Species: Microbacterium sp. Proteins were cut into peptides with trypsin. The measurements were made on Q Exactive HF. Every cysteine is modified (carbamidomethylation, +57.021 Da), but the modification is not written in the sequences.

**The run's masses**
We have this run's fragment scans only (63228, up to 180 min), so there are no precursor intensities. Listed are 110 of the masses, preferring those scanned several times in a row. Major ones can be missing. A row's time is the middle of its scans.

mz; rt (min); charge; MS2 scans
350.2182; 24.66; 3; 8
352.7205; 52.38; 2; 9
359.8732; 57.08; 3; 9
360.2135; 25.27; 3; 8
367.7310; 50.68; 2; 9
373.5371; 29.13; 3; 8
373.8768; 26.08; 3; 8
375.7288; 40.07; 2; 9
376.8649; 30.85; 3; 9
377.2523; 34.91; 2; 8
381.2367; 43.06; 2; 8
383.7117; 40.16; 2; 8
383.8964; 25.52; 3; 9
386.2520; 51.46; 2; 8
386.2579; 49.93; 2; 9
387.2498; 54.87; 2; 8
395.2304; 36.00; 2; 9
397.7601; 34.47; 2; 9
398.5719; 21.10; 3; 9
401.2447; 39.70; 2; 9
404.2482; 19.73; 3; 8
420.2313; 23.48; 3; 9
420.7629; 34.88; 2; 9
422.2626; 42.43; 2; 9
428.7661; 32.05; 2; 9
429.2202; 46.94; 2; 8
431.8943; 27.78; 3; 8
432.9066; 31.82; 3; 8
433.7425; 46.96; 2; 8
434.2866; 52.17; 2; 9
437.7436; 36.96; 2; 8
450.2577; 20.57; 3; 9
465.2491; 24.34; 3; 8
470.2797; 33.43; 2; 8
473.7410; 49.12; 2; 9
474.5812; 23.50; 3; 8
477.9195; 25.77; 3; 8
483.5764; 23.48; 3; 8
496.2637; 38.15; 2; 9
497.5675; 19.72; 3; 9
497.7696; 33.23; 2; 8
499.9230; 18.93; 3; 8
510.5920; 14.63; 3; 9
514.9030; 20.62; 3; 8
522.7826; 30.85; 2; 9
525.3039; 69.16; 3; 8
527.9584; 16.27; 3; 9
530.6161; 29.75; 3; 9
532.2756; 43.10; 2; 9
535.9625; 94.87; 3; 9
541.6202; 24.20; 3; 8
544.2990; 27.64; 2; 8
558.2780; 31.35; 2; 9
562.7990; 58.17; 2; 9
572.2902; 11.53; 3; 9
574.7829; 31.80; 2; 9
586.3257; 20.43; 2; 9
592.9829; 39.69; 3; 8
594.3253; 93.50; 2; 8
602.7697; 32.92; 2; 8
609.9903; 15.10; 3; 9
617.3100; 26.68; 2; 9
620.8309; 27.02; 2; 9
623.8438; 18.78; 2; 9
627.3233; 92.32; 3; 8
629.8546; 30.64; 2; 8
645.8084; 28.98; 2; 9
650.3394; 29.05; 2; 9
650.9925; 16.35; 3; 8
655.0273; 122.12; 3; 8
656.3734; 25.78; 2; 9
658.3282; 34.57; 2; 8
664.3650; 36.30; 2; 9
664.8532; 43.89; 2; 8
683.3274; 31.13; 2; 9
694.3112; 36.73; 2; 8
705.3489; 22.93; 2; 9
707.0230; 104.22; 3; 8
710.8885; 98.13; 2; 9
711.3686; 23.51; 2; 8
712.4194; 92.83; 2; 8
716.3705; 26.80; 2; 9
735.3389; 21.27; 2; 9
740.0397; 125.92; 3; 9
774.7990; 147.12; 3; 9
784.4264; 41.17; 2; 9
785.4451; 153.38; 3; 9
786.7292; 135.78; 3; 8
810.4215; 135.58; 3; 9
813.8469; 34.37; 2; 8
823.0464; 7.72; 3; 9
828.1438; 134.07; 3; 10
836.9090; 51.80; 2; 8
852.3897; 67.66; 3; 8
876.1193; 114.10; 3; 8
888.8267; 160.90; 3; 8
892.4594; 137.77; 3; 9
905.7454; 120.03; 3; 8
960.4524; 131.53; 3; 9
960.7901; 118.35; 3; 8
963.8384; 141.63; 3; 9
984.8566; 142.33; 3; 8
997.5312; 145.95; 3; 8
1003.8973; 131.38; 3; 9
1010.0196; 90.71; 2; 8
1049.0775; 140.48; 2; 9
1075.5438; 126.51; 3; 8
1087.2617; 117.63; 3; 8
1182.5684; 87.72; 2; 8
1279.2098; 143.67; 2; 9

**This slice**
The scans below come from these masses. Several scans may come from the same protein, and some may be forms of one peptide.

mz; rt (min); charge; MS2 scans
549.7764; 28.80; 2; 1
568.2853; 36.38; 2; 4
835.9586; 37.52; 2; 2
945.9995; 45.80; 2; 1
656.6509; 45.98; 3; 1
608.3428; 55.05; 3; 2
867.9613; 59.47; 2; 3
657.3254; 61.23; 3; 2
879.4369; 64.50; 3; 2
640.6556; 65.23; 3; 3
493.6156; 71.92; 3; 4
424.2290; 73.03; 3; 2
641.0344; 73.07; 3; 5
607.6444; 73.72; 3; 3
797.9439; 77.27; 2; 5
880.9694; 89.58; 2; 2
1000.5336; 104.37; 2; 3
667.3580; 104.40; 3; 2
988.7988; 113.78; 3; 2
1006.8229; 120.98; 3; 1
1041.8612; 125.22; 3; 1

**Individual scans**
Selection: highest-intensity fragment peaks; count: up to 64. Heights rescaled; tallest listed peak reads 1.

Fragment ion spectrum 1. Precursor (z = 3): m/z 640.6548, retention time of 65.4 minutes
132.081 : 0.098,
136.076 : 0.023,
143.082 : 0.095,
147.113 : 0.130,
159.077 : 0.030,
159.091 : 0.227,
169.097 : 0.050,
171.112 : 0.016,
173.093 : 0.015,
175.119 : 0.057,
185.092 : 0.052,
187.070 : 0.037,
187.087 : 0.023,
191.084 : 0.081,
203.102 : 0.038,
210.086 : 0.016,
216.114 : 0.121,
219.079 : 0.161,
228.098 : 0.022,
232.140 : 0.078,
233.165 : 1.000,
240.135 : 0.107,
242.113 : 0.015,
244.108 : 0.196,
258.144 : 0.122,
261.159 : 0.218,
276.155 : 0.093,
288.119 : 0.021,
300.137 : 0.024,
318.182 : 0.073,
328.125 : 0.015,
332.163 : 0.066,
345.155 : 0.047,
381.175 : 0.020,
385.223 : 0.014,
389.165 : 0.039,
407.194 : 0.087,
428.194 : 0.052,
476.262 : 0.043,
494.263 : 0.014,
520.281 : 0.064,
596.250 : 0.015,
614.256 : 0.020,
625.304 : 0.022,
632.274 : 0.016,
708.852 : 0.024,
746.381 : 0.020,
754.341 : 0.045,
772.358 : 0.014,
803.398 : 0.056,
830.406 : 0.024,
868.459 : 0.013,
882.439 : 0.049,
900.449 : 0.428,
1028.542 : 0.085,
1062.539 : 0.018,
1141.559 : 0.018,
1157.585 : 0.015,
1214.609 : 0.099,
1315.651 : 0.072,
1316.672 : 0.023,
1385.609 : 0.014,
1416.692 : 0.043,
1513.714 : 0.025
Match: FLGWTTGEKPGPELMEK
How sure: 99%
Competing matches: none
From: DEAD/DEAH box helicase (NMQ05_10520, A0ACD4B272, Microbacterium maritypicum)
Explained peaks: 147.113 = y1 | 159.077 = int(TG) | 159.091 = imm. W | 171.112 = int(LG) | 185.092 = int(TT-H2O) | 187.070 = int(GE) | 203.102 = int(TT) | 216.114 = int(GW-CO) | 233.165 = a2 | 244.108 = int(GW) | 258.144 = y2-H2O | 261.159 = b2 | 276.155 = y2 | 288.119 = int(TGE) | 318.182 = b3 | 345.155 = int(GWT) | 381.175 = int(PGPE) | 389.165 = int(TTGE) | 407.194 = y3 | 494.263 = int(PGPEL) | 520.281 = y4 | 625.304 = int(PGPELM) | 708.852 = y13^2 | 746.381 = y6 | 803.398 = y7 | 830.406 = y15^2 | 882.439 = y8-H2O | 900.449 = y8 | 1028.542 = y9 | 1157.585 = y10 | 1214.609 = y11 | 1315.651 = y12 | 1416.692 = y13

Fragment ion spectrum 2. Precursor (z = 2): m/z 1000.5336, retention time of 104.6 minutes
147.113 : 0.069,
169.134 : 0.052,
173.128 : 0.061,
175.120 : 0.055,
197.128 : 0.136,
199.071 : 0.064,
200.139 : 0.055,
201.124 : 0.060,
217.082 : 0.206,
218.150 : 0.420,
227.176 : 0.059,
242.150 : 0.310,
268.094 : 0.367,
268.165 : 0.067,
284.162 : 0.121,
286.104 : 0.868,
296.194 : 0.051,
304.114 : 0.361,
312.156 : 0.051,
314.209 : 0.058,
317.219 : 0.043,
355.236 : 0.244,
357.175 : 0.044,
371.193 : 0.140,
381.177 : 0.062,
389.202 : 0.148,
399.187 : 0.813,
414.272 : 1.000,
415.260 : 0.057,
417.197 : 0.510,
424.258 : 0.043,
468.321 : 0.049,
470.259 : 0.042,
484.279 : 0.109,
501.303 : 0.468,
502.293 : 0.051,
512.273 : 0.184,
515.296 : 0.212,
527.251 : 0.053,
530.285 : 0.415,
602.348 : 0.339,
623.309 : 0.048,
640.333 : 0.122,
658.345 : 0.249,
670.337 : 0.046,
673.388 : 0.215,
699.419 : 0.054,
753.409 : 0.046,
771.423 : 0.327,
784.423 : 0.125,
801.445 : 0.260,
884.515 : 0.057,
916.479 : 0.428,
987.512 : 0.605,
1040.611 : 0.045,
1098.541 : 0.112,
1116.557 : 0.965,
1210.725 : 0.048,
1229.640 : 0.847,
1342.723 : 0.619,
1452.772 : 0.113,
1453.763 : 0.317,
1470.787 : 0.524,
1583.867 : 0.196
Match: DTSLIQLLEADQATSPVAK
How sure: 99%
Competing matches: none
From: DEAD/DEAH box helicase (NMQ05_10520, A0ACD4B272, Microbacterium maritypicum)
Explained peaks: 147.113 = y1 | 169.134 = int(PV-CO) | 197.128 = int(PV) | 199.071 = b2-H2O | 200.139 = y2-H2O | 201.124 = y2-NH3 | 217.082 = b2 | 218.150 = y2 | 227.176 = int(LI) | 242.150 = int(IQ) | 268.165 = int(PVA) | 284.162 = int(SPV) | 286.104 = b3-H2O | 304.114 = b3 | 314.209 = int(SLI) | 317.219 = y3 | 355.236 = int(LIQ) | 357.175 = int(ATSP) | 389.202 = a4 | 399.187 = b4-H2O | 414.272 = y4 | 417.197 = b4 | 468.321 = int(LIQL) | 484.279 = y5-NH3 | 501.303 = y5 | 512.273 = b5-H2O | 530.285 = b5 | 602.348 = y6 | 640.333 = b6-H2O | 658.345 = b6 | 673.388 = y7 | 753.409 = b7-H2O | 771.423 = b7 | 784.423 = y8-NH3 | 801.445 = y8 | 884.515 = b8 | 916.479 = y9 | 987.512 = y10 | 1098.541 = y11-H2O | 1116.557 = y11 | 1229.640 = y12 | 1342.723 = y13 | 1452.772 = y14-H2O | 1453.763 = y14-NH3 | 1470.787 = y14 | 1583.867 = y15

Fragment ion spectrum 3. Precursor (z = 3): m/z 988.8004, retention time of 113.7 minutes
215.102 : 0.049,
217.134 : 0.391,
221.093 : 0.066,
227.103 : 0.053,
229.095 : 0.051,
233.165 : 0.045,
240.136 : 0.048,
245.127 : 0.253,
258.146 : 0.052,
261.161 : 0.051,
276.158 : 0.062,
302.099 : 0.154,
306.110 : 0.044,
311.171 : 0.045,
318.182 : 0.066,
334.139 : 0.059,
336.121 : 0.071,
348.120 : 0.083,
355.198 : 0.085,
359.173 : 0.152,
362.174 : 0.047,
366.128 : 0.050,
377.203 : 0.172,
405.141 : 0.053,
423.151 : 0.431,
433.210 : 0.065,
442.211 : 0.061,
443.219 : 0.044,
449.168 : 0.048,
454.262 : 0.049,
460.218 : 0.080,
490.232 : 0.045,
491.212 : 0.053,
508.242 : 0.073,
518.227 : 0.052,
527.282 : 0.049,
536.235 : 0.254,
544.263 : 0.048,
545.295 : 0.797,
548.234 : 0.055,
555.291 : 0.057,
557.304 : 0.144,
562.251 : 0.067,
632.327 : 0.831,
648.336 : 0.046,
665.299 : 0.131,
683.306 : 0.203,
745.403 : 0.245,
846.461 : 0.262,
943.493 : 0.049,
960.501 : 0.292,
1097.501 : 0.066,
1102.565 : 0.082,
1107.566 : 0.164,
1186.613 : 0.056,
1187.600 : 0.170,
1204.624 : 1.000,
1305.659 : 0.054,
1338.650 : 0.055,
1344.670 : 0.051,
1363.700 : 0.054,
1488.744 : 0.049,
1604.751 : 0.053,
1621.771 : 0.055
Match: DSYGLFIDGEFVDGSGTPFNTISPATEK
How sure: 99%
Competing matches: none
Explained peaks: 215.102 = int(VD) | 217.134 = int(PF-CO) | 221.093 = int(YG) | 233.165 = int(LF-CO) | 245.127 = int(PF) | 258.146 = y2-H2O | 261.161 = int(LF) | 276.158 = y2 | 302.099 = int(DGE) | 318.182 = int(GLF) | 334.139 = int(GEF) | 348.120 = b3-H2O | 359.173 = int(PFN) | 362.174 = int(FVD) | 366.128 = b3 | 377.203 = y3 | 405.141 = b4-H2O | 423.151 = b4 | 433.210 = int(FIDG) | 449.168 = int(DGEF) | 460.218 = int(TPFN) | 491.212 = int(EFVD) | 508.242 = a5 | 518.227 = b5-H2O | 527.282 = y5-H2O | 536.235 = b5 | 545.295 = y5 | 632.327 = y6 | 665.299 = b6-H2O | 683.306 = b6 | 745.403 = y7 | 846.461 = y8 | 960.501 = y9 | 1107.566 = y10 | 1186.613 = y11-H2O | 1187.600 = y11-NH3 | 1204.624 = y11 | 1305.659 = y12 | 1344.670 = y13-H2O | 1488.744 = y15-H2O | 1604.751 = y16-NH3 | 1621.771 = y16

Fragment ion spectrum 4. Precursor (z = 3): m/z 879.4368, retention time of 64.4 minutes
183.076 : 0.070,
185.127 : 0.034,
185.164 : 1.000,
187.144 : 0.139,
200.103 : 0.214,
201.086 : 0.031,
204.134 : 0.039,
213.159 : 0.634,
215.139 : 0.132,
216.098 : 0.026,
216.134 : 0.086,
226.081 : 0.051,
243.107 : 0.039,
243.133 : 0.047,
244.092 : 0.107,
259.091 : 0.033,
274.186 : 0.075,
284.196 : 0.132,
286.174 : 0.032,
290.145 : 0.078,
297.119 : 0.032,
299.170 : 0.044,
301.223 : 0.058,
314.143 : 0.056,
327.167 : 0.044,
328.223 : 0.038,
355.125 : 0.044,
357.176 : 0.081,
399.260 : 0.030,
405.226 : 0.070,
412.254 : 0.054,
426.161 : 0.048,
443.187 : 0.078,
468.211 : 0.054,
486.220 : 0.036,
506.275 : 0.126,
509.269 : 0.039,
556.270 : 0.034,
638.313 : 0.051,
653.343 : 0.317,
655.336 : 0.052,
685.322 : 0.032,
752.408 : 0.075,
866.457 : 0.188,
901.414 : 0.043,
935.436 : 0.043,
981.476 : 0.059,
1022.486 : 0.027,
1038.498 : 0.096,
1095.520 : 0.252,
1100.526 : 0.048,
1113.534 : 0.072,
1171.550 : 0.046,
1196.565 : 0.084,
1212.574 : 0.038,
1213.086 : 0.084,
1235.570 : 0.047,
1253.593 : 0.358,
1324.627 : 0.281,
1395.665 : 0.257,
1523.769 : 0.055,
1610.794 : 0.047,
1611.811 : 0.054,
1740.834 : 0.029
Match: LVAQNELEESKAAGTGGDNVFTMVR
How sure: 99%
Competing matches: none
From: DEAD/DEAH box helicase (NMQ05_10520, A0ACD4B272, Microbacterium maritypicum)
Explained peaks: 185.164 = a2 | 200.103 = int(AQ) | 213.159 = b2 | 215.139 = int(EL-CO) | 216.098 = int(GTG) | 216.134 = int(SK) | 226.081 = int(NE-H2O) | 243.107 = int(QN) | 243.133 = int(EL) | 244.092 = int(NE) | 259.091 = int(EE) | 274.186 = y2 | 284.196 = b3 | 299.170 = int(VAQ) | 314.143 = int(AQN) | 357.176 = int(NEL) | 405.226 = y3 | 412.254 = b4 | 443.187 = int(AQNE) | 486.220 = int(NELE) | 506.275 = y4 | 509.269 = b5-NH3 | 638.313 = b6-NH3 | 653.343 = y5 | 655.336 = b6 | 752.408 = y6 | 866.457 = y7 | 981.476 = y8 | 1038.498 = y9 | 1095.520 = y10 | 1113.534 = b10 | 1196.565 = y11 | 1212.574 = y23^2 | 1213.086 = y23^2 isotope | 1235.570 = y12-H2O | 1253.593 = y12 | 1324.627 = y13 | 1395.665 = y14 | 1523.769 = y15 | 1610.794 = y16

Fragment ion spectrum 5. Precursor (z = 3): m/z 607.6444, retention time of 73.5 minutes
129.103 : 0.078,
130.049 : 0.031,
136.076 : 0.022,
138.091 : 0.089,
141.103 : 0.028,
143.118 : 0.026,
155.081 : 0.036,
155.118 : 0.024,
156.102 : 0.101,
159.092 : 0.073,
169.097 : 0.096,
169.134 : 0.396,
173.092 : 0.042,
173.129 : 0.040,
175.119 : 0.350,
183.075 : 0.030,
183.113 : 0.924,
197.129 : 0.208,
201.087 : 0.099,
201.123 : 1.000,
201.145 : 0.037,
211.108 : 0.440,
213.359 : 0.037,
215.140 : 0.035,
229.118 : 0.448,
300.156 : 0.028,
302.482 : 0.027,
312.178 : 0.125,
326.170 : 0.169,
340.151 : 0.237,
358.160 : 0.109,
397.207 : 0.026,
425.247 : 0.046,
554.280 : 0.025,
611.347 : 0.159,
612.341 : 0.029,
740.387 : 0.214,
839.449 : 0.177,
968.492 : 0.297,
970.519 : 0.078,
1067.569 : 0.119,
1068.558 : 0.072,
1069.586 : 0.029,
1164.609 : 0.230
Match: EVEVEAPVEVEWLHR
How sure: 99%
Competing matches: none
Explained peaks: 141.103 = int(AP-CO) | 159.092 = imm. W | 169.097 = int(AP) | 169.134 = int(PV-CO) | 173.092 = int(EA-CO) | 175.119 = y1 | 183.075 = int(EA-H2O) | 197.129 = int(PV) | 201.087 = int(EA) | 201.123 = a2 | 211.108 = b2-H2O | 229.118 = b2 | 300.156 = int(VEA) | 312.178 = y2 | 326.170 = int(PVE) | 340.151 = b3-H2O | 358.160 = b3 | 397.207 = int(VEAP) | 554.280 = int(PVEVE) | 611.347 = y4 | 740.387 = y5 | 839.449 = y6 | 968.492 = y7 | 1067.569 = y8 | 1164.609 = y9

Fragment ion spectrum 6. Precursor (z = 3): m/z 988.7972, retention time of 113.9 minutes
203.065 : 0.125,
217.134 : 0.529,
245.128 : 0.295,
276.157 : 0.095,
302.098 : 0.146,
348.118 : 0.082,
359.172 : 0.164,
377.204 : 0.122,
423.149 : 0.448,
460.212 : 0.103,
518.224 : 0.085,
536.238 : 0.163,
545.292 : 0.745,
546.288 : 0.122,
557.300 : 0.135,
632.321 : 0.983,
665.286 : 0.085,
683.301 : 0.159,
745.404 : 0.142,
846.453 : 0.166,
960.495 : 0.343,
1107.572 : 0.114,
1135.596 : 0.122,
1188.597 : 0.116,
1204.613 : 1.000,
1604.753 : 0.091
The same precursor as scan 3 and at about the same time. Shared peaks include that scan's y3, y5, y6, y7, y8, y9, y10 and y11.
Match: DSYGLFIDGEFVDGSGTPFNTISPATEK
How sure: 90%
Competing matches: none
Explained peaks: 203.065 = b2 | 217.134 = int(PF-CO) | 245.128 = int(PF) | 276.157 = y2 | 302.098 = int(DGE) | 348.118 = b3-H2O | 359.172 = int(PFN) | 377.204 = y3 | 423.149 = b4 | 518.224 = b5-H2O | 536.238 = b5 | 545.292 = y5 | 632.321 = y6 | 665.286 = b6-H2O | 683.301 = b6 | 745.404 = y7 | 846.453 = y8 | 960.495 = y9 | 1107.572 = y10 | 1204.613 = y11 | 1604.753 = y16-NH3

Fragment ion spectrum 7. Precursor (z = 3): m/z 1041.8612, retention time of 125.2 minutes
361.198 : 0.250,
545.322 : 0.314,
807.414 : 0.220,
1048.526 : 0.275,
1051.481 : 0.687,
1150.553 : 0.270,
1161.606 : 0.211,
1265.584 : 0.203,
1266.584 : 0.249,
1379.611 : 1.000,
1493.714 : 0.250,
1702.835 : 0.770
Match: TPGHNPLM[+15.9949]LALTGTPLINDVEDFDAIWR isolated at M+1
How sure: 90%
Competing matches: none
Explained peaks: 361.198 = y2 | 545.322 = y4 | 807.414 = y6 | 1048.526 = b10 | 1051.481 = y8 | 1150.553 = y9 | 1161.606 = b11 | 1265.584 = y10 | 1266.584 = y10 isotope | 1379.611 = y11 | 1702.835 = y14

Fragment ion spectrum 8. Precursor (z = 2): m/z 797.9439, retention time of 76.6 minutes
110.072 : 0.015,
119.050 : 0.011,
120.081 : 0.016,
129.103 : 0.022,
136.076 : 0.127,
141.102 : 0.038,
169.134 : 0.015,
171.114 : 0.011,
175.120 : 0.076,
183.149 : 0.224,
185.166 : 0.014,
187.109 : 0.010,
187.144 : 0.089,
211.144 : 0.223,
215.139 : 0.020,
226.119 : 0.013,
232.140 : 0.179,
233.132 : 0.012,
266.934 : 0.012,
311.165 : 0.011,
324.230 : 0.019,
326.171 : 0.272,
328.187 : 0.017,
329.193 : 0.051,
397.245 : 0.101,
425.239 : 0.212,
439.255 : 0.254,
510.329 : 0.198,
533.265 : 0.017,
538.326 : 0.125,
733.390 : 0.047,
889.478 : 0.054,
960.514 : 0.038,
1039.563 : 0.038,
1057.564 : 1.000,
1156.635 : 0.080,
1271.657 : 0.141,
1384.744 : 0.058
Match: LPIDVPAGVTVSVDGR
How sure: 99%
Competing matches: none
From: Large ribosomal subunit protein uL6 (rplF, A0AAJ5V9Y4, Microbacterium maritypicum)
Explained peaks: 175.120 = y1 | 183.149 = a2 | 187.109 = int(VS) | 211.144 = b2 | 226.119 = int(PAG) | 232.140 = y2 | 324.230 = b3 | 326.171 = int(PID) | 328.187 = int(IDV) | 425.239 = int(PIDV) | 439.255 = b4 | 510.329 = a5 | 533.265 = y5 | 538.326 = b5 | 733.390 = y7 | 889.478 = y9 | 960.514 = y10 | 1039.563 = y11-H2O | 1057.564 = y11 | 1156.635 = y12 | 1271.657 = y13 | 1384.744 = y14

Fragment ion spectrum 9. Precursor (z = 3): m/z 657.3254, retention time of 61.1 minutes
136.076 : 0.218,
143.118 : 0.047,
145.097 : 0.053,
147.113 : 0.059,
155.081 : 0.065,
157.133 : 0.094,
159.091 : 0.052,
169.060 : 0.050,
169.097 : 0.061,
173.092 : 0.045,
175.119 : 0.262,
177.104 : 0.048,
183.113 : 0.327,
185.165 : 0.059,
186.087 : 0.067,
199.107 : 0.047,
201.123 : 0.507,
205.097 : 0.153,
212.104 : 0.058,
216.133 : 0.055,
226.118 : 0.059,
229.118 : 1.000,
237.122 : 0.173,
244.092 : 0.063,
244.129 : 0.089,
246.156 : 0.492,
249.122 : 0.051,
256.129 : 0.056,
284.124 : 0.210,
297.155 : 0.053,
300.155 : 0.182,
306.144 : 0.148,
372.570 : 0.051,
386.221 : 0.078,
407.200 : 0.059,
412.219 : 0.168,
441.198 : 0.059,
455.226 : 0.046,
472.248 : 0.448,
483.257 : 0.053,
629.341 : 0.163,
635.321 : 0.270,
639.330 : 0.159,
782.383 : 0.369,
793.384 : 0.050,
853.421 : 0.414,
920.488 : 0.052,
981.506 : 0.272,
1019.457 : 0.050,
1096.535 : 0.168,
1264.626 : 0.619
Match: LDATGFTPADKAFYPEAR
How sure: 99%
Competing matches: none
From: DEAD/DEAH box helicase (NMQ05_10520, A0ACD4B272, Microbacterium maritypicum)
Explained peaks: 136.076 = imm. Y | 145.097 = int(AT-CO) | 155.081 = int(AT-H2O) | 169.097 = int(PA) | 173.092 = int(AT) | 175.119 = y1 | 177.104 = int(GF-CO) | 199.107 = int(TP) | 201.123 = a2 | 205.097 = int(GF) | 216.133 = int(DK-CO) | 229.118 = b2 | 244.129 = int(DK) | 246.156 = y2 | 249.122 = int(FT) | 284.124 = int(PAD) | 300.155 = b3 | 306.144 = int(TGF) | 412.219 = int(PADK) | 455.226 = y4-NH3 | 472.248 = y4 | 483.257 = int(PADKA) | 635.321 = y5 | 782.383 = y6 | 853.421 = y7 | 981.506 = y8 | 1096.535 = y9 | 1264.626 = y11

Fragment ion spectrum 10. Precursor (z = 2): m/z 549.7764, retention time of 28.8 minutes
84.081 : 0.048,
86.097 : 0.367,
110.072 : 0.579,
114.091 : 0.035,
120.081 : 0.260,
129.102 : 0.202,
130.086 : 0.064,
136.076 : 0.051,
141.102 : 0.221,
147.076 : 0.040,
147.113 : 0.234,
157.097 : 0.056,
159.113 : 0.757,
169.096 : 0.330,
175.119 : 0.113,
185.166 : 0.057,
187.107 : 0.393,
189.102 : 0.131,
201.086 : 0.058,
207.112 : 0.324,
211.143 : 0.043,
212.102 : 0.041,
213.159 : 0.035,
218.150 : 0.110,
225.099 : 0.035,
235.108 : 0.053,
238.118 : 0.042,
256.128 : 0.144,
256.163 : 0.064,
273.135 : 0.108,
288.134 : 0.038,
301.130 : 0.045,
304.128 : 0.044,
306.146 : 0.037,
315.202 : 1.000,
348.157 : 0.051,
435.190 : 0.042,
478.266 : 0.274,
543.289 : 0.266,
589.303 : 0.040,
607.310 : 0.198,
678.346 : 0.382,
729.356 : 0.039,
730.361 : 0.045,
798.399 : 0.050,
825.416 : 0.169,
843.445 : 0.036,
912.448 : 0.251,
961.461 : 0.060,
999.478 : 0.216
Match: VSSFAEYPAK
How sure: 99%
Competing matches: none
From: DNA topoisomerase (ATP-hydrolyzing) (F6W70_08890, A0AAD3ZZX7, Microbacterium maritypicum)
Explained peaks: 84.081 = imm. K-NH3 | 120.081 = imm. F | 129.102 = y1-H2O | 130.086 = y1-NH3 | 136.076 = imm. Y | 147.113 = y1 | 159.113 = a2 | 169.096 = b2-H2O | 187.107 = b2 | 201.086 = int(AE) | 207.112 = int(SF-CO) | 218.150 = y2 | 235.108 = int(SF) | 256.128 = b3-H2O | 288.134 = int(SFA-H2O) | 306.146 = int(SFA) | 315.202 = y3 | 348.157 = int(FAE) | 435.190 = int(SFAE) | 478.266 = y4 | 589.303 = y5-H2O | 607.310 = y5 | 678.346 = y6 | 825.416 = y7 | 912.448 = y8 | 999.478 = y9

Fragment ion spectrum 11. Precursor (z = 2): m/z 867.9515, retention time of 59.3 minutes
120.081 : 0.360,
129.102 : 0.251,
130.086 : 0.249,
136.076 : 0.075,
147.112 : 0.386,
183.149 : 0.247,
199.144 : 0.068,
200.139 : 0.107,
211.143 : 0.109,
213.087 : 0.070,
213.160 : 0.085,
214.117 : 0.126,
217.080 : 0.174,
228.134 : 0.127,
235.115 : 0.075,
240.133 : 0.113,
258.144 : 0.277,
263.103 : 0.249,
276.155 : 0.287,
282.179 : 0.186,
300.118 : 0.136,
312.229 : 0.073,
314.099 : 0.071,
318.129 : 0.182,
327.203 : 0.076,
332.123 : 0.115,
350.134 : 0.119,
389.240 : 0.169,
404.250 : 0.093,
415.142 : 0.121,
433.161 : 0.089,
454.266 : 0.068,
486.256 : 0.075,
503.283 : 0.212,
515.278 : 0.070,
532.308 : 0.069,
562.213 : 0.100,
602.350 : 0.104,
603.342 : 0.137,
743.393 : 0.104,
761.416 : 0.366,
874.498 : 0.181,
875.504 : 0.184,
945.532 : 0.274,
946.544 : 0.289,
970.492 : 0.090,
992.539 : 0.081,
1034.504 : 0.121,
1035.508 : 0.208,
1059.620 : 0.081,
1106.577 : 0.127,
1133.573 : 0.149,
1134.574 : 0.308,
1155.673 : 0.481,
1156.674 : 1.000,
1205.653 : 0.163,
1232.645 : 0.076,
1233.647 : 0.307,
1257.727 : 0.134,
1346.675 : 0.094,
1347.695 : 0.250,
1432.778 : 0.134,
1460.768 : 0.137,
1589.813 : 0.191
Match: FDSETPIALGTAQGTVK
How sure: 99%
Competing matches: none
From: DNA topoisomerase (ATP-hydrolyzing) (F6W70_08890, A0AAD3ZZX7, Microbacterium maritypicum)
Explained peaks: 120.081 = imm. F | 129.102 = y1-H2O | 130.086 = y1-NH3 | 147.112 = y1 | 240.133 = int(GTV-H2O) | 258.144 = int(GTV) | 263.103 = b2 | 282.179 = int(PIA) | 300.118 = int(SET-H2O) | 318.129 = int(SET) | 332.123 = b3-H2O | 350.134 = b3 | 404.250 = y4 | 515.278 = y5-NH3 | 532.308 = y5 | 562.213 = b5-H2O | 603.342 = y6 | 761.416 = y8 | 874.498 = y9 | 875.504 = y9 isotope | 945.532 = y10 | 1155.673 = y12
Looks chimeric with: NPFRVEYQVVNLEK, charge 2, m/z 867.96; its peaks: 276.155 = y2 | 389.240 = y3 | 503.283 = y4 | 602.350 = y5 | 992.539 = y8 | 1034.504 = b8 | 1133.573 = b9 | 1232.645 = b10 | 1346.675 = b11

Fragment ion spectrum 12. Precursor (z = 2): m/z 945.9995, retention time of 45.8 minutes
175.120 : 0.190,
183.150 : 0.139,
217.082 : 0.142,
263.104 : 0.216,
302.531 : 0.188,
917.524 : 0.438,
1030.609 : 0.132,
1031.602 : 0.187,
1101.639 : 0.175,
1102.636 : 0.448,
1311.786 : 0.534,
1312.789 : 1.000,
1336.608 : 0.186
Relative to scan 11, the neutral mass is about 156.10 Da heavier. Recurring here: that scan's b2. Moved by the same mass: scan 11's y8 to 917.524 (y9 here), y9 to 1030.609 (y10 here), y10 to 1101.639 (y11 here), y12 to 1311.786 (y13 here).
Match: FDSETPIALGTAQGTVKR
How sure: 90%
Competing matches: none
From: DNA topoisomerase (ATP-hydrolyzing) (F6W70_08890, A0AAD3ZZX7, Microbacterium maritypicum)
Explained peaks: 175.120 = y1 | 217.082 = int(SE) | 263.104 = b2 | 917.524 = y9 | 1030.609 = y10 | 1101.639 = y11 | 1311.786 = y13

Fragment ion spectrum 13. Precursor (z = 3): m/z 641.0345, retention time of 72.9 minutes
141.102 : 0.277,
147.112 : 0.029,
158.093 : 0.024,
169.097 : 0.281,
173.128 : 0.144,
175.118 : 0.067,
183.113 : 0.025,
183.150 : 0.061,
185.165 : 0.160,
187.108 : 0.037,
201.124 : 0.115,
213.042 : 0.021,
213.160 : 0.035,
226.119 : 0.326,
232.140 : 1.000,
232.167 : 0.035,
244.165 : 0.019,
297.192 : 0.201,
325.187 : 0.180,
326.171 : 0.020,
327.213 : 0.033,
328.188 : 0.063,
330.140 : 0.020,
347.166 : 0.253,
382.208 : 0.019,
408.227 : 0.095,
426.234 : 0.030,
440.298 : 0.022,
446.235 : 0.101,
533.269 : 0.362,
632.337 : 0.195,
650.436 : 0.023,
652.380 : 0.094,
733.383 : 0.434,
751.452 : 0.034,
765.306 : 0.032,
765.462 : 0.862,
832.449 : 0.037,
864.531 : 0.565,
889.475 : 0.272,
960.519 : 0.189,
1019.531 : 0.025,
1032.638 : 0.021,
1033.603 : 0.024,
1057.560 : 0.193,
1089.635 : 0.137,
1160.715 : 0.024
Compared with scan 8, this peptide measures about 326.21 Da heavier. Recurring here: scan 8's y1, y2, y5, y7, y9, y10 and y11. Moved by the same mass: that scan's b3 to 650.436 (b6 here), b4 to 765.462 (b7 here), b5 to 864.531 (b8 here).
Match: IGRLPIDVPAGVTVSVDGR
How sure: 99%
Competing matches: none
From: Large ribosomal subunit protein uL6 (rplF, A0AAJ5V9Y4, Microbacterium maritypicum)
Explained peaks: 141.102 = int(PA-CO) | 158.093 = y1-NH3 | 169.097 = int(PA) | 173.128 = int(VT-CO) | 175.118 = y1 | 183.113 = int(VT-H2O) | 187.108 = int(VS) | 201.124 = int(VT) | 226.119 = int(PAG) | 232.140 = y2 | 325.187 = int(VPAG) | 326.171 = int(PID) | 327.213 = b3 | 328.188 = int(IDV) | 330.140 = y3-NH3 | 347.166 = y3 | 426.234 = int(PAGVT) | 440.298 = b4 | 446.235 = y4 | 533.269 = y5 | 632.337 = y6 | 650.436 = b6 | 733.383 = y7 | 765.462 = b7 | 832.449 = y8 | 864.531 = b8 | 889.475 = y9 | 960.519 = y10 | 1057.560 = y11 | 1089.635 = b11

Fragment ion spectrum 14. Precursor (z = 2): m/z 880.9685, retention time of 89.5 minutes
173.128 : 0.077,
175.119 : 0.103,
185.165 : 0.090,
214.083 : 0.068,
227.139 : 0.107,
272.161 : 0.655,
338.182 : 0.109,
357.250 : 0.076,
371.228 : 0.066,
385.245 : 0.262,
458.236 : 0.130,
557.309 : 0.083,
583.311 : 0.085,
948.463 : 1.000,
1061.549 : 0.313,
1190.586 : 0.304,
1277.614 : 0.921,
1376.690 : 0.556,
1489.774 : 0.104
Match: TGIIVSELPYMVGPER
How sure: 99%
Competing matches: none
From: DNA topoisomerase (ATP-hydrolyzing) (F6W70_08890, A0AAD3ZZX7, Microbacterium maritypicum)
Explained peaks: 175.119 = y1 | 272.161 = b3 | 357.250 = a4 | 385.245 = b4 | 458.236 = y4 | 557.309 = y5 | 948.463 = y8 | 1061.549 = y9 | 1190.586 = y10 | 1277.614 = y11 | 1376.690 = y12 | 1489.774 = y13

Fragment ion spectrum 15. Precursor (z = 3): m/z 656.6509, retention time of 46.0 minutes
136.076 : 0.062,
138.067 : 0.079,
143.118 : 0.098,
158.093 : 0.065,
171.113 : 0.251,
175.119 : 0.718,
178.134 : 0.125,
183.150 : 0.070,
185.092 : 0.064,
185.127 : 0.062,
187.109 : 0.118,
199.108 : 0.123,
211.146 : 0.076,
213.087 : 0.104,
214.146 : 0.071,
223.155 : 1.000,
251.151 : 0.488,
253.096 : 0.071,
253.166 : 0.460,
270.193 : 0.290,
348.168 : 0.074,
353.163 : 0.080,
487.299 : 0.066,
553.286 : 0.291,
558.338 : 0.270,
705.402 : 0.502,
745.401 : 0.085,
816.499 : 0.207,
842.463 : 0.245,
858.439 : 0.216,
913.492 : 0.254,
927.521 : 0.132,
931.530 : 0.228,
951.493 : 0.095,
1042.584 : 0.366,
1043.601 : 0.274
Match: HIDVM[+15.9949]DQAEAHFAAAGIR
How sure: 90%
Competing matches: none
From: DEAD/DEAH box helicase (NMQ05_10520, A0ACD4B272, Microbacterium maritypicum)
Explained peaks: 143.118 = int(GI-CO) | 158.093 = y1-NH3 | 171.113 = int(GI) | 175.119 = y1 | 223.155 = a2 | 251.151 = b2 | 270.193 = y2-H2O | 348.168 = b3-H2O | 487.299 = y5 | 558.338 = y6 | 705.402 = y7 | 842.463 = y8 | 913.492 = y9

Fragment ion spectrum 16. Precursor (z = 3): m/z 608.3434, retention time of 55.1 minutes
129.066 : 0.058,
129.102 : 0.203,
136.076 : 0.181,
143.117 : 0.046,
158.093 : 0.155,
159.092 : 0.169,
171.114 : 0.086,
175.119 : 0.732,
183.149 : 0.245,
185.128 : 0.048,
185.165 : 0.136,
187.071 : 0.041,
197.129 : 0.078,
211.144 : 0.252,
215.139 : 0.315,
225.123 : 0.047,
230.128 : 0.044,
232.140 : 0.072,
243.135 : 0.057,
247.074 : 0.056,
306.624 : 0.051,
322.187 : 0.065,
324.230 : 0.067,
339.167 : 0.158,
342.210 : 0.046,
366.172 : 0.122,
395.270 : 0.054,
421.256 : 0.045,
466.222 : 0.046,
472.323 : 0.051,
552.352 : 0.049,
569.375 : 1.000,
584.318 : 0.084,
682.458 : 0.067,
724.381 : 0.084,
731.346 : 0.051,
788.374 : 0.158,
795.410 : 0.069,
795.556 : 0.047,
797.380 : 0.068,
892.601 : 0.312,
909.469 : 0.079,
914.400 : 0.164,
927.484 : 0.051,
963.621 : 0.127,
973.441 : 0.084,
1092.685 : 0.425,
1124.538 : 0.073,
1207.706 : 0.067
Match: TSRRDDEAPLIPILAR
How sure: 99%
Competing matches: none
From: DEAD/DEAH box helicase (NMQ05_10520, A0ACD4B272, Microbacterium maritypicum)
Explained peaks: 158.093 = y1-NH3 | 175.119 = y1 | 183.149 = int(PL-CO) | 185.128 = int(LA) | 211.144 = int(PL) | 324.230 = int(PLI) | 342.210 = y3-NH3 | 366.172 = b6^2 | 466.222 = b8^2 | 472.323 = y4 | 552.352 = y5-NH3 | 569.375 = y5 | 682.458 = y6 | 724.381 = b13-NH3^2 | 731.346 = b6 | 795.556 = y7 | 892.601 = y8 | 914.400 = b8-NH3 | 963.621 = y9 | 1092.685 = y10 | 1124.538 = b10-NH3 | 1207.706 = y11

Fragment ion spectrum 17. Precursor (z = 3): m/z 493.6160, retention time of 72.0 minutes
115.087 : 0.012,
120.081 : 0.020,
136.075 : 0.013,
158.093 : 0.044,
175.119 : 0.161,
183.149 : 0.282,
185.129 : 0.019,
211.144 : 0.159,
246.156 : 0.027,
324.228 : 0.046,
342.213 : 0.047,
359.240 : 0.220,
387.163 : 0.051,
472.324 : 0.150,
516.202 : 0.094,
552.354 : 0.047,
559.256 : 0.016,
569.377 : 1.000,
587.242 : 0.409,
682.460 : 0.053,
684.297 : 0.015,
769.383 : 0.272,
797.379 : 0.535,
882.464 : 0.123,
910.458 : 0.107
Compared with scan 16, the neutral mass is about 344.18 Da lighter. Recurring here: scan 16's y1, y4, y5 and y6. Shifted by that mass: that scan's b6 to 387.163 (b3 here).
Match: RDDEAPLIPILAR
How sure: 99%
Competing matches: none
From: DEAD/DEAH box helicase (NMQ05_10520, A0ACD4B272, Microbacterium maritypicum)
Explained peaks: 158.093 = y1-NH3 | 175.119 = y1 | 183.149 = int(PL-CO) | 185.129 = int(LA) | 211.144 = int(PL) | 246.156 = y2 | 324.228 = int(PLI) | 342.213 = y3-NH3 | 359.240 = y3 | 387.163 = b3 | 472.324 = y4 | 516.202 = b4 | 552.354 = y5-NH3 | 569.377 = y5 | 587.242 = b5 | 682.460 = y6 | 684.297 = b6 | 769.383 = a7 | 797.379 = b7 | 882.464 = a8 | 910.458 = b8

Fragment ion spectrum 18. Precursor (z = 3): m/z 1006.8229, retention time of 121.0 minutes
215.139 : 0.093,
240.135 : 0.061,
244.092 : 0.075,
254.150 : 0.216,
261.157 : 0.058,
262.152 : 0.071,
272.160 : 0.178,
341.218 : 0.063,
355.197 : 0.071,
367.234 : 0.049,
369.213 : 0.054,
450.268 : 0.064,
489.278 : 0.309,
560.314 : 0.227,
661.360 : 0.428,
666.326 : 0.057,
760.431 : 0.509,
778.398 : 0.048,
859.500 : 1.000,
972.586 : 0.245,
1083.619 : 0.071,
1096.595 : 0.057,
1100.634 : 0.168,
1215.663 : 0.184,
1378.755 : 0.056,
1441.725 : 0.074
Match: unidentified

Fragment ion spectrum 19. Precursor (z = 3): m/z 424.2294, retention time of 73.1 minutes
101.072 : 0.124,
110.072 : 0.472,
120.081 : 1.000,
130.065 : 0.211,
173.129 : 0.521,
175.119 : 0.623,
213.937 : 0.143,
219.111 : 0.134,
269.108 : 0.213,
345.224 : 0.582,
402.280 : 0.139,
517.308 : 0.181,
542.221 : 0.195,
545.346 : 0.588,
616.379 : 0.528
Match: HMSWLASIGLR
How sure: 99%
Competing matches: none
From: DEAD/DEAH box helicase (NMQ05_10520, A0ACD4B272, Microbacterium maritypicum)
Explained peaks: 110.072 = imm. H | 175.119 = y1 | 269.108 = b2 | 345.224 = y3 | 542.221 = b4 | 545.346 = y5 | 616.379 = y6

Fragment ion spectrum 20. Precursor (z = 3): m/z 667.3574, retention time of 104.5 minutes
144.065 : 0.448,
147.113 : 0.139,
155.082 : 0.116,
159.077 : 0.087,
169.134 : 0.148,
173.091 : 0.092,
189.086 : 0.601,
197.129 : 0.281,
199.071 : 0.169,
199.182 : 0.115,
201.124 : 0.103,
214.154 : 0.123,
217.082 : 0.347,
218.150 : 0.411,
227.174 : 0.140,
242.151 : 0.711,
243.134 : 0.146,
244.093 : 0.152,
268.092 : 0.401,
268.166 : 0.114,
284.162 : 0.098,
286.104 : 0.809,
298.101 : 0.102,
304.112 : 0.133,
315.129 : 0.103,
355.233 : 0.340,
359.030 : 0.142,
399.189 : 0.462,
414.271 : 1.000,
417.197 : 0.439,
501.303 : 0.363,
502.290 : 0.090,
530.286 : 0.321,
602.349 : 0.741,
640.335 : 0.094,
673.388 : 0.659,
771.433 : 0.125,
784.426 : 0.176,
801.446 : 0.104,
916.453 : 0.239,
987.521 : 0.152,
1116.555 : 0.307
The same neutral mass as scan 2, in a different charge state and at about the same time. Recurring here: scan 2's y1, y2, y4, y5, y6, y7, y8 and y11.
Match: DTSLIQLLEADQATSPVAK
How sure: 99%
Competing matches: none
From: DEAD/DEAH box helicase (NMQ05_10520, A0ACD4B272, Microbacterium maritypicum)
Explained peaks: 147.113 = y1 | 155.082 = int(AT-H2O) | 169.134 = int(PV-CO) | 173.091 = int(AT) | 189.086 = a2 | 197.129 = int(PV) | 199.071 = b2-H2O | 199.182 = int(LI-CO) | 201.124 = y2-NH3 | 217.082 = b2 | 218.150 = y2 | 227.174 = int(LI) | 242.151 = y5-H2O^2 | 243.134 = int(LE) | 244.093 = int(DQ) | 268.166 = int(PVA) | 284.162 = int(SPV) | 286.104 = b3-H2O | 304.112 = b3 | 315.129 = int(ADQ) | 355.233 = int(LIQ) | 399.189 = b4-H2O | 414.271 = y4 | 417.197 = b4 | 501.303 = y5 | 502.290 = a5 | 530.286 = b5 | 602.349 = y6 | 640.335 = b6-H2O | 673.388 = y7 | 784.426 = y8-NH3 | 801.446 = y8 | 1116.555 = y11

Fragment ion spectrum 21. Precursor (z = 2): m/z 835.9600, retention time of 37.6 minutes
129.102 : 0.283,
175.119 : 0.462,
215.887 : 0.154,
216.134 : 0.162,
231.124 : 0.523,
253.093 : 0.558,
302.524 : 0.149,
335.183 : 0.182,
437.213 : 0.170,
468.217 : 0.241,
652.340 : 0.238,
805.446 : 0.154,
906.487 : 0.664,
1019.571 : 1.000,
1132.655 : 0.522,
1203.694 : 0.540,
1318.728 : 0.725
Match: SKHDAILTTVETTVR
How sure: 99%
Competing matches: none
From: DNA topoisomerase (ATP-hydrolyzing) (F6W70_08890, A0AAD3ZZX7, Microbacterium maritypicum)
Explained peaks: 175.119 = y1 | 216.134 = b2 | 253.093 = int(HD) | 335.183 = b3-H2O | 437.213 = int(HDAI) | 468.217 = b4 | 652.340 = b6 | 805.446 = y7 | 906.487 = y8 | 1019.571 = y9 | 1132.655 = y10 | 1203.694 = y11 | 1318.728 = y12

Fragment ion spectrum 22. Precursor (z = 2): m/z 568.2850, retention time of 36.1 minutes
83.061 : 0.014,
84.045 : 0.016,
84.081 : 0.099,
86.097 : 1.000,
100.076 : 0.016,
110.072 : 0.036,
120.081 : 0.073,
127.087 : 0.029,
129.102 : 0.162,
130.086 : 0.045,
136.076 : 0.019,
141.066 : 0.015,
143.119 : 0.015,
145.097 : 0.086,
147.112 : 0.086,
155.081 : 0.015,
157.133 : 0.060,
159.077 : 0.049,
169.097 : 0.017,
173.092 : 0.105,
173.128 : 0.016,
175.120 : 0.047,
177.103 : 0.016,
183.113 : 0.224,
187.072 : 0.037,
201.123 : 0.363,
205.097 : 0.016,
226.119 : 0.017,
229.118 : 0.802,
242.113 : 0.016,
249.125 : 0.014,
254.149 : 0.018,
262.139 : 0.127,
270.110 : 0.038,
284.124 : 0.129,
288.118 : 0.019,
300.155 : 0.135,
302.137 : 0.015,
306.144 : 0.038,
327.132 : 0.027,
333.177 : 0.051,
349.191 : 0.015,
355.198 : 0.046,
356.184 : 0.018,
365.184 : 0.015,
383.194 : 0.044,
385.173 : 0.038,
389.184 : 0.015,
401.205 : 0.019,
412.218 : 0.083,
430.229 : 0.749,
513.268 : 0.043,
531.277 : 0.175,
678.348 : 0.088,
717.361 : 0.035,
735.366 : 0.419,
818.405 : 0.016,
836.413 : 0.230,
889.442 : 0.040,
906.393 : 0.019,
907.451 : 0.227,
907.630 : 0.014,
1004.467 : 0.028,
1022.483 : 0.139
Against scan 9, the neutral mass is about 834.40 Da lighter. Shared peaks include scan 9's b2 and b3. Shifted by that mass: scan 9's y8 to 147.112 (y1 here), y9 to 262.139 (y2 here), y11 to 430.229 (y4 here).
Match: LDATGFTPADK
How sure: 99%
Competing matches: none
From: DEAD/DEAH box helicase (NMQ05_10520, A0ACD4B272, Microbacterium maritypicum)
Explained peaks: 84.081 = imm. K-NH3 | 86.097 = imm. L/I | 120.081 = imm. F | 129.102 = y1-H2O | 130.086 = y1-NH3 | 141.066 = int(TG-H2O) | 145.097 = int(AT-CO) | 147.112 = y1 | 155.081 = int(AT-H2O) | 159.077 = int(TG) | 169.097 = int(PA) | 173.092 = int(AT) | 177.103 = int(GF-CO) | 187.072 = int(DA) | 201.123 = a2 | 205.097 = int(GF) | 229.118 = b2 | 249.125 = int(FT) | 262.139 = y2 | 270.110 = int(DAT-H2O) | 284.124 = int(PAD) | 288.118 = int(DAT) | 300.155 = b3 | 306.144 = int(TGF) | 333.177 = y3 | 383.194 = b4-H2O | 385.173 = int(TPAD) | 401.205 = b4 | 412.218 = y4-H2O | 430.229 = y4 | 513.268 = y5-H2O | 531.277 = y5 | 678.348 = y6 | 717.361 = y7-H2O | 735.366 = y7 | 818.405 = y8-H2O | 836.413 = y8 | 889.442 = y9-H2O | 907.451 = y9 | 1004.467 = y10-H2O | 1022.483 = y10

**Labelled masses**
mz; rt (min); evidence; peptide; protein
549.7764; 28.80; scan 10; VSSFAEYPAK; DNA topoisomerase (ATP-hydrolyzing) (A0AAD3ZZX7)
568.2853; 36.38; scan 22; LDATGFTPADK; DEAD/DEAH box helicase (A0ACD4B272)
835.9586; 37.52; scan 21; SKHDAILTTVETTVR; DNA topoisomerase (ATP-hydrolyzing) (A0AAD3ZZX7)
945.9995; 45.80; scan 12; FDSETPIALGTAQGTVKR; DNA topoisomerase (ATP-hydrolyzing) (A0AAD3ZZX7)
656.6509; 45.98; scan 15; HIDVM[+15.9949]DQAEAHFAAAGIR; DEAD/DEAH box helicase (A0ACD4B272)
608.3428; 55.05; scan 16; TSRRDDEAPLIPILAR; DEAD/DEAH box helicase (A0ACD4B272)
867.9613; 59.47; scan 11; FDSETPIALGTAQGTVK; DNA topoisomerase (ATP-hydrolyzing) (A0AAD3ZZX7)
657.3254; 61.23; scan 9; LDATGFTPADKAFYPEAR; DEAD/DEAH box helicase (A0ACD4B272)
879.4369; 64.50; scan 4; LVAQNELEESKAAGTGGDNVFTMVR; DEAD/DEAH box helicase (A0ACD4B272)
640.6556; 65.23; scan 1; FLGWTTGEKPGPELMEK; DEAD/DEAH box helicase (A0ACD4B272)
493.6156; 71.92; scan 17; RDDEAPLIPILAR; DEAD/DEAH box helicase (A0ACD4B272)
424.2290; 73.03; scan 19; HMSWLASIGLR; DEAD/DEAH box helicase (A0ACD4B272)
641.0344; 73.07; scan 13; IGRLPIDVPAGVTVSVDGR; rplF
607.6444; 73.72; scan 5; EVEVEAPVEVEWLHR; -
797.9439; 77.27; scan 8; LPIDVPAGVTVSVDGR; rplF
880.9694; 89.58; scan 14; TGIIVSELPYMVGPER; DNA topoisomerase (ATP-hydrolyzing) (A0AAD3ZZX7)
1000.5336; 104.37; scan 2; DTSLIQLLEADQATSPVAK; DEAD/DEAH box helicase (A0ACD4B272)
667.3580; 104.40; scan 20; DTSLIQLLEADQATSPVAK; DEAD/DEAH box helicase (A0ACD4B272)
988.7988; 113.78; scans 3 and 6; DSYGLFIDGEFVDGSGTPFNTISPATEK; -
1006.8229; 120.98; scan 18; not assigned; -
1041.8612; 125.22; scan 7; TPGHNPLM[+15.9949]LALTGTPLINDVEDFDAIWR isolated at M+1; -

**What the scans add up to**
- Scans 1, 2, 4, 9, 15, 16, 17, 19, 20 and 22: 9 peptides of DEAD/DEAH box helicase (NMQ05_10520, A0ACD4B272, Microbacterium maritypicum). These scans cover residues 14-29, 97-115, 325-335, 395-429, 508-532 and 562-579 of its 714 residues.
- Scans 8 and 13: 2 peptides of Large ribosomal subunit protein uL6 (rplF, A0AAJ5V9Y4, Microbacterium maritypicum). These scans cover residues 4-22 of its 178 residues.
- Scans 10, 11, 12, 14 and 21: 5 peptides of DNA topoisomerase (ATP-hydrolyzing) (F6W70_08890, A0AAD3ZZX7, Microbacterium maritypicum). These scans cover residues 261-276, 544-558, 613-630 and 737-746 of its 813 residues.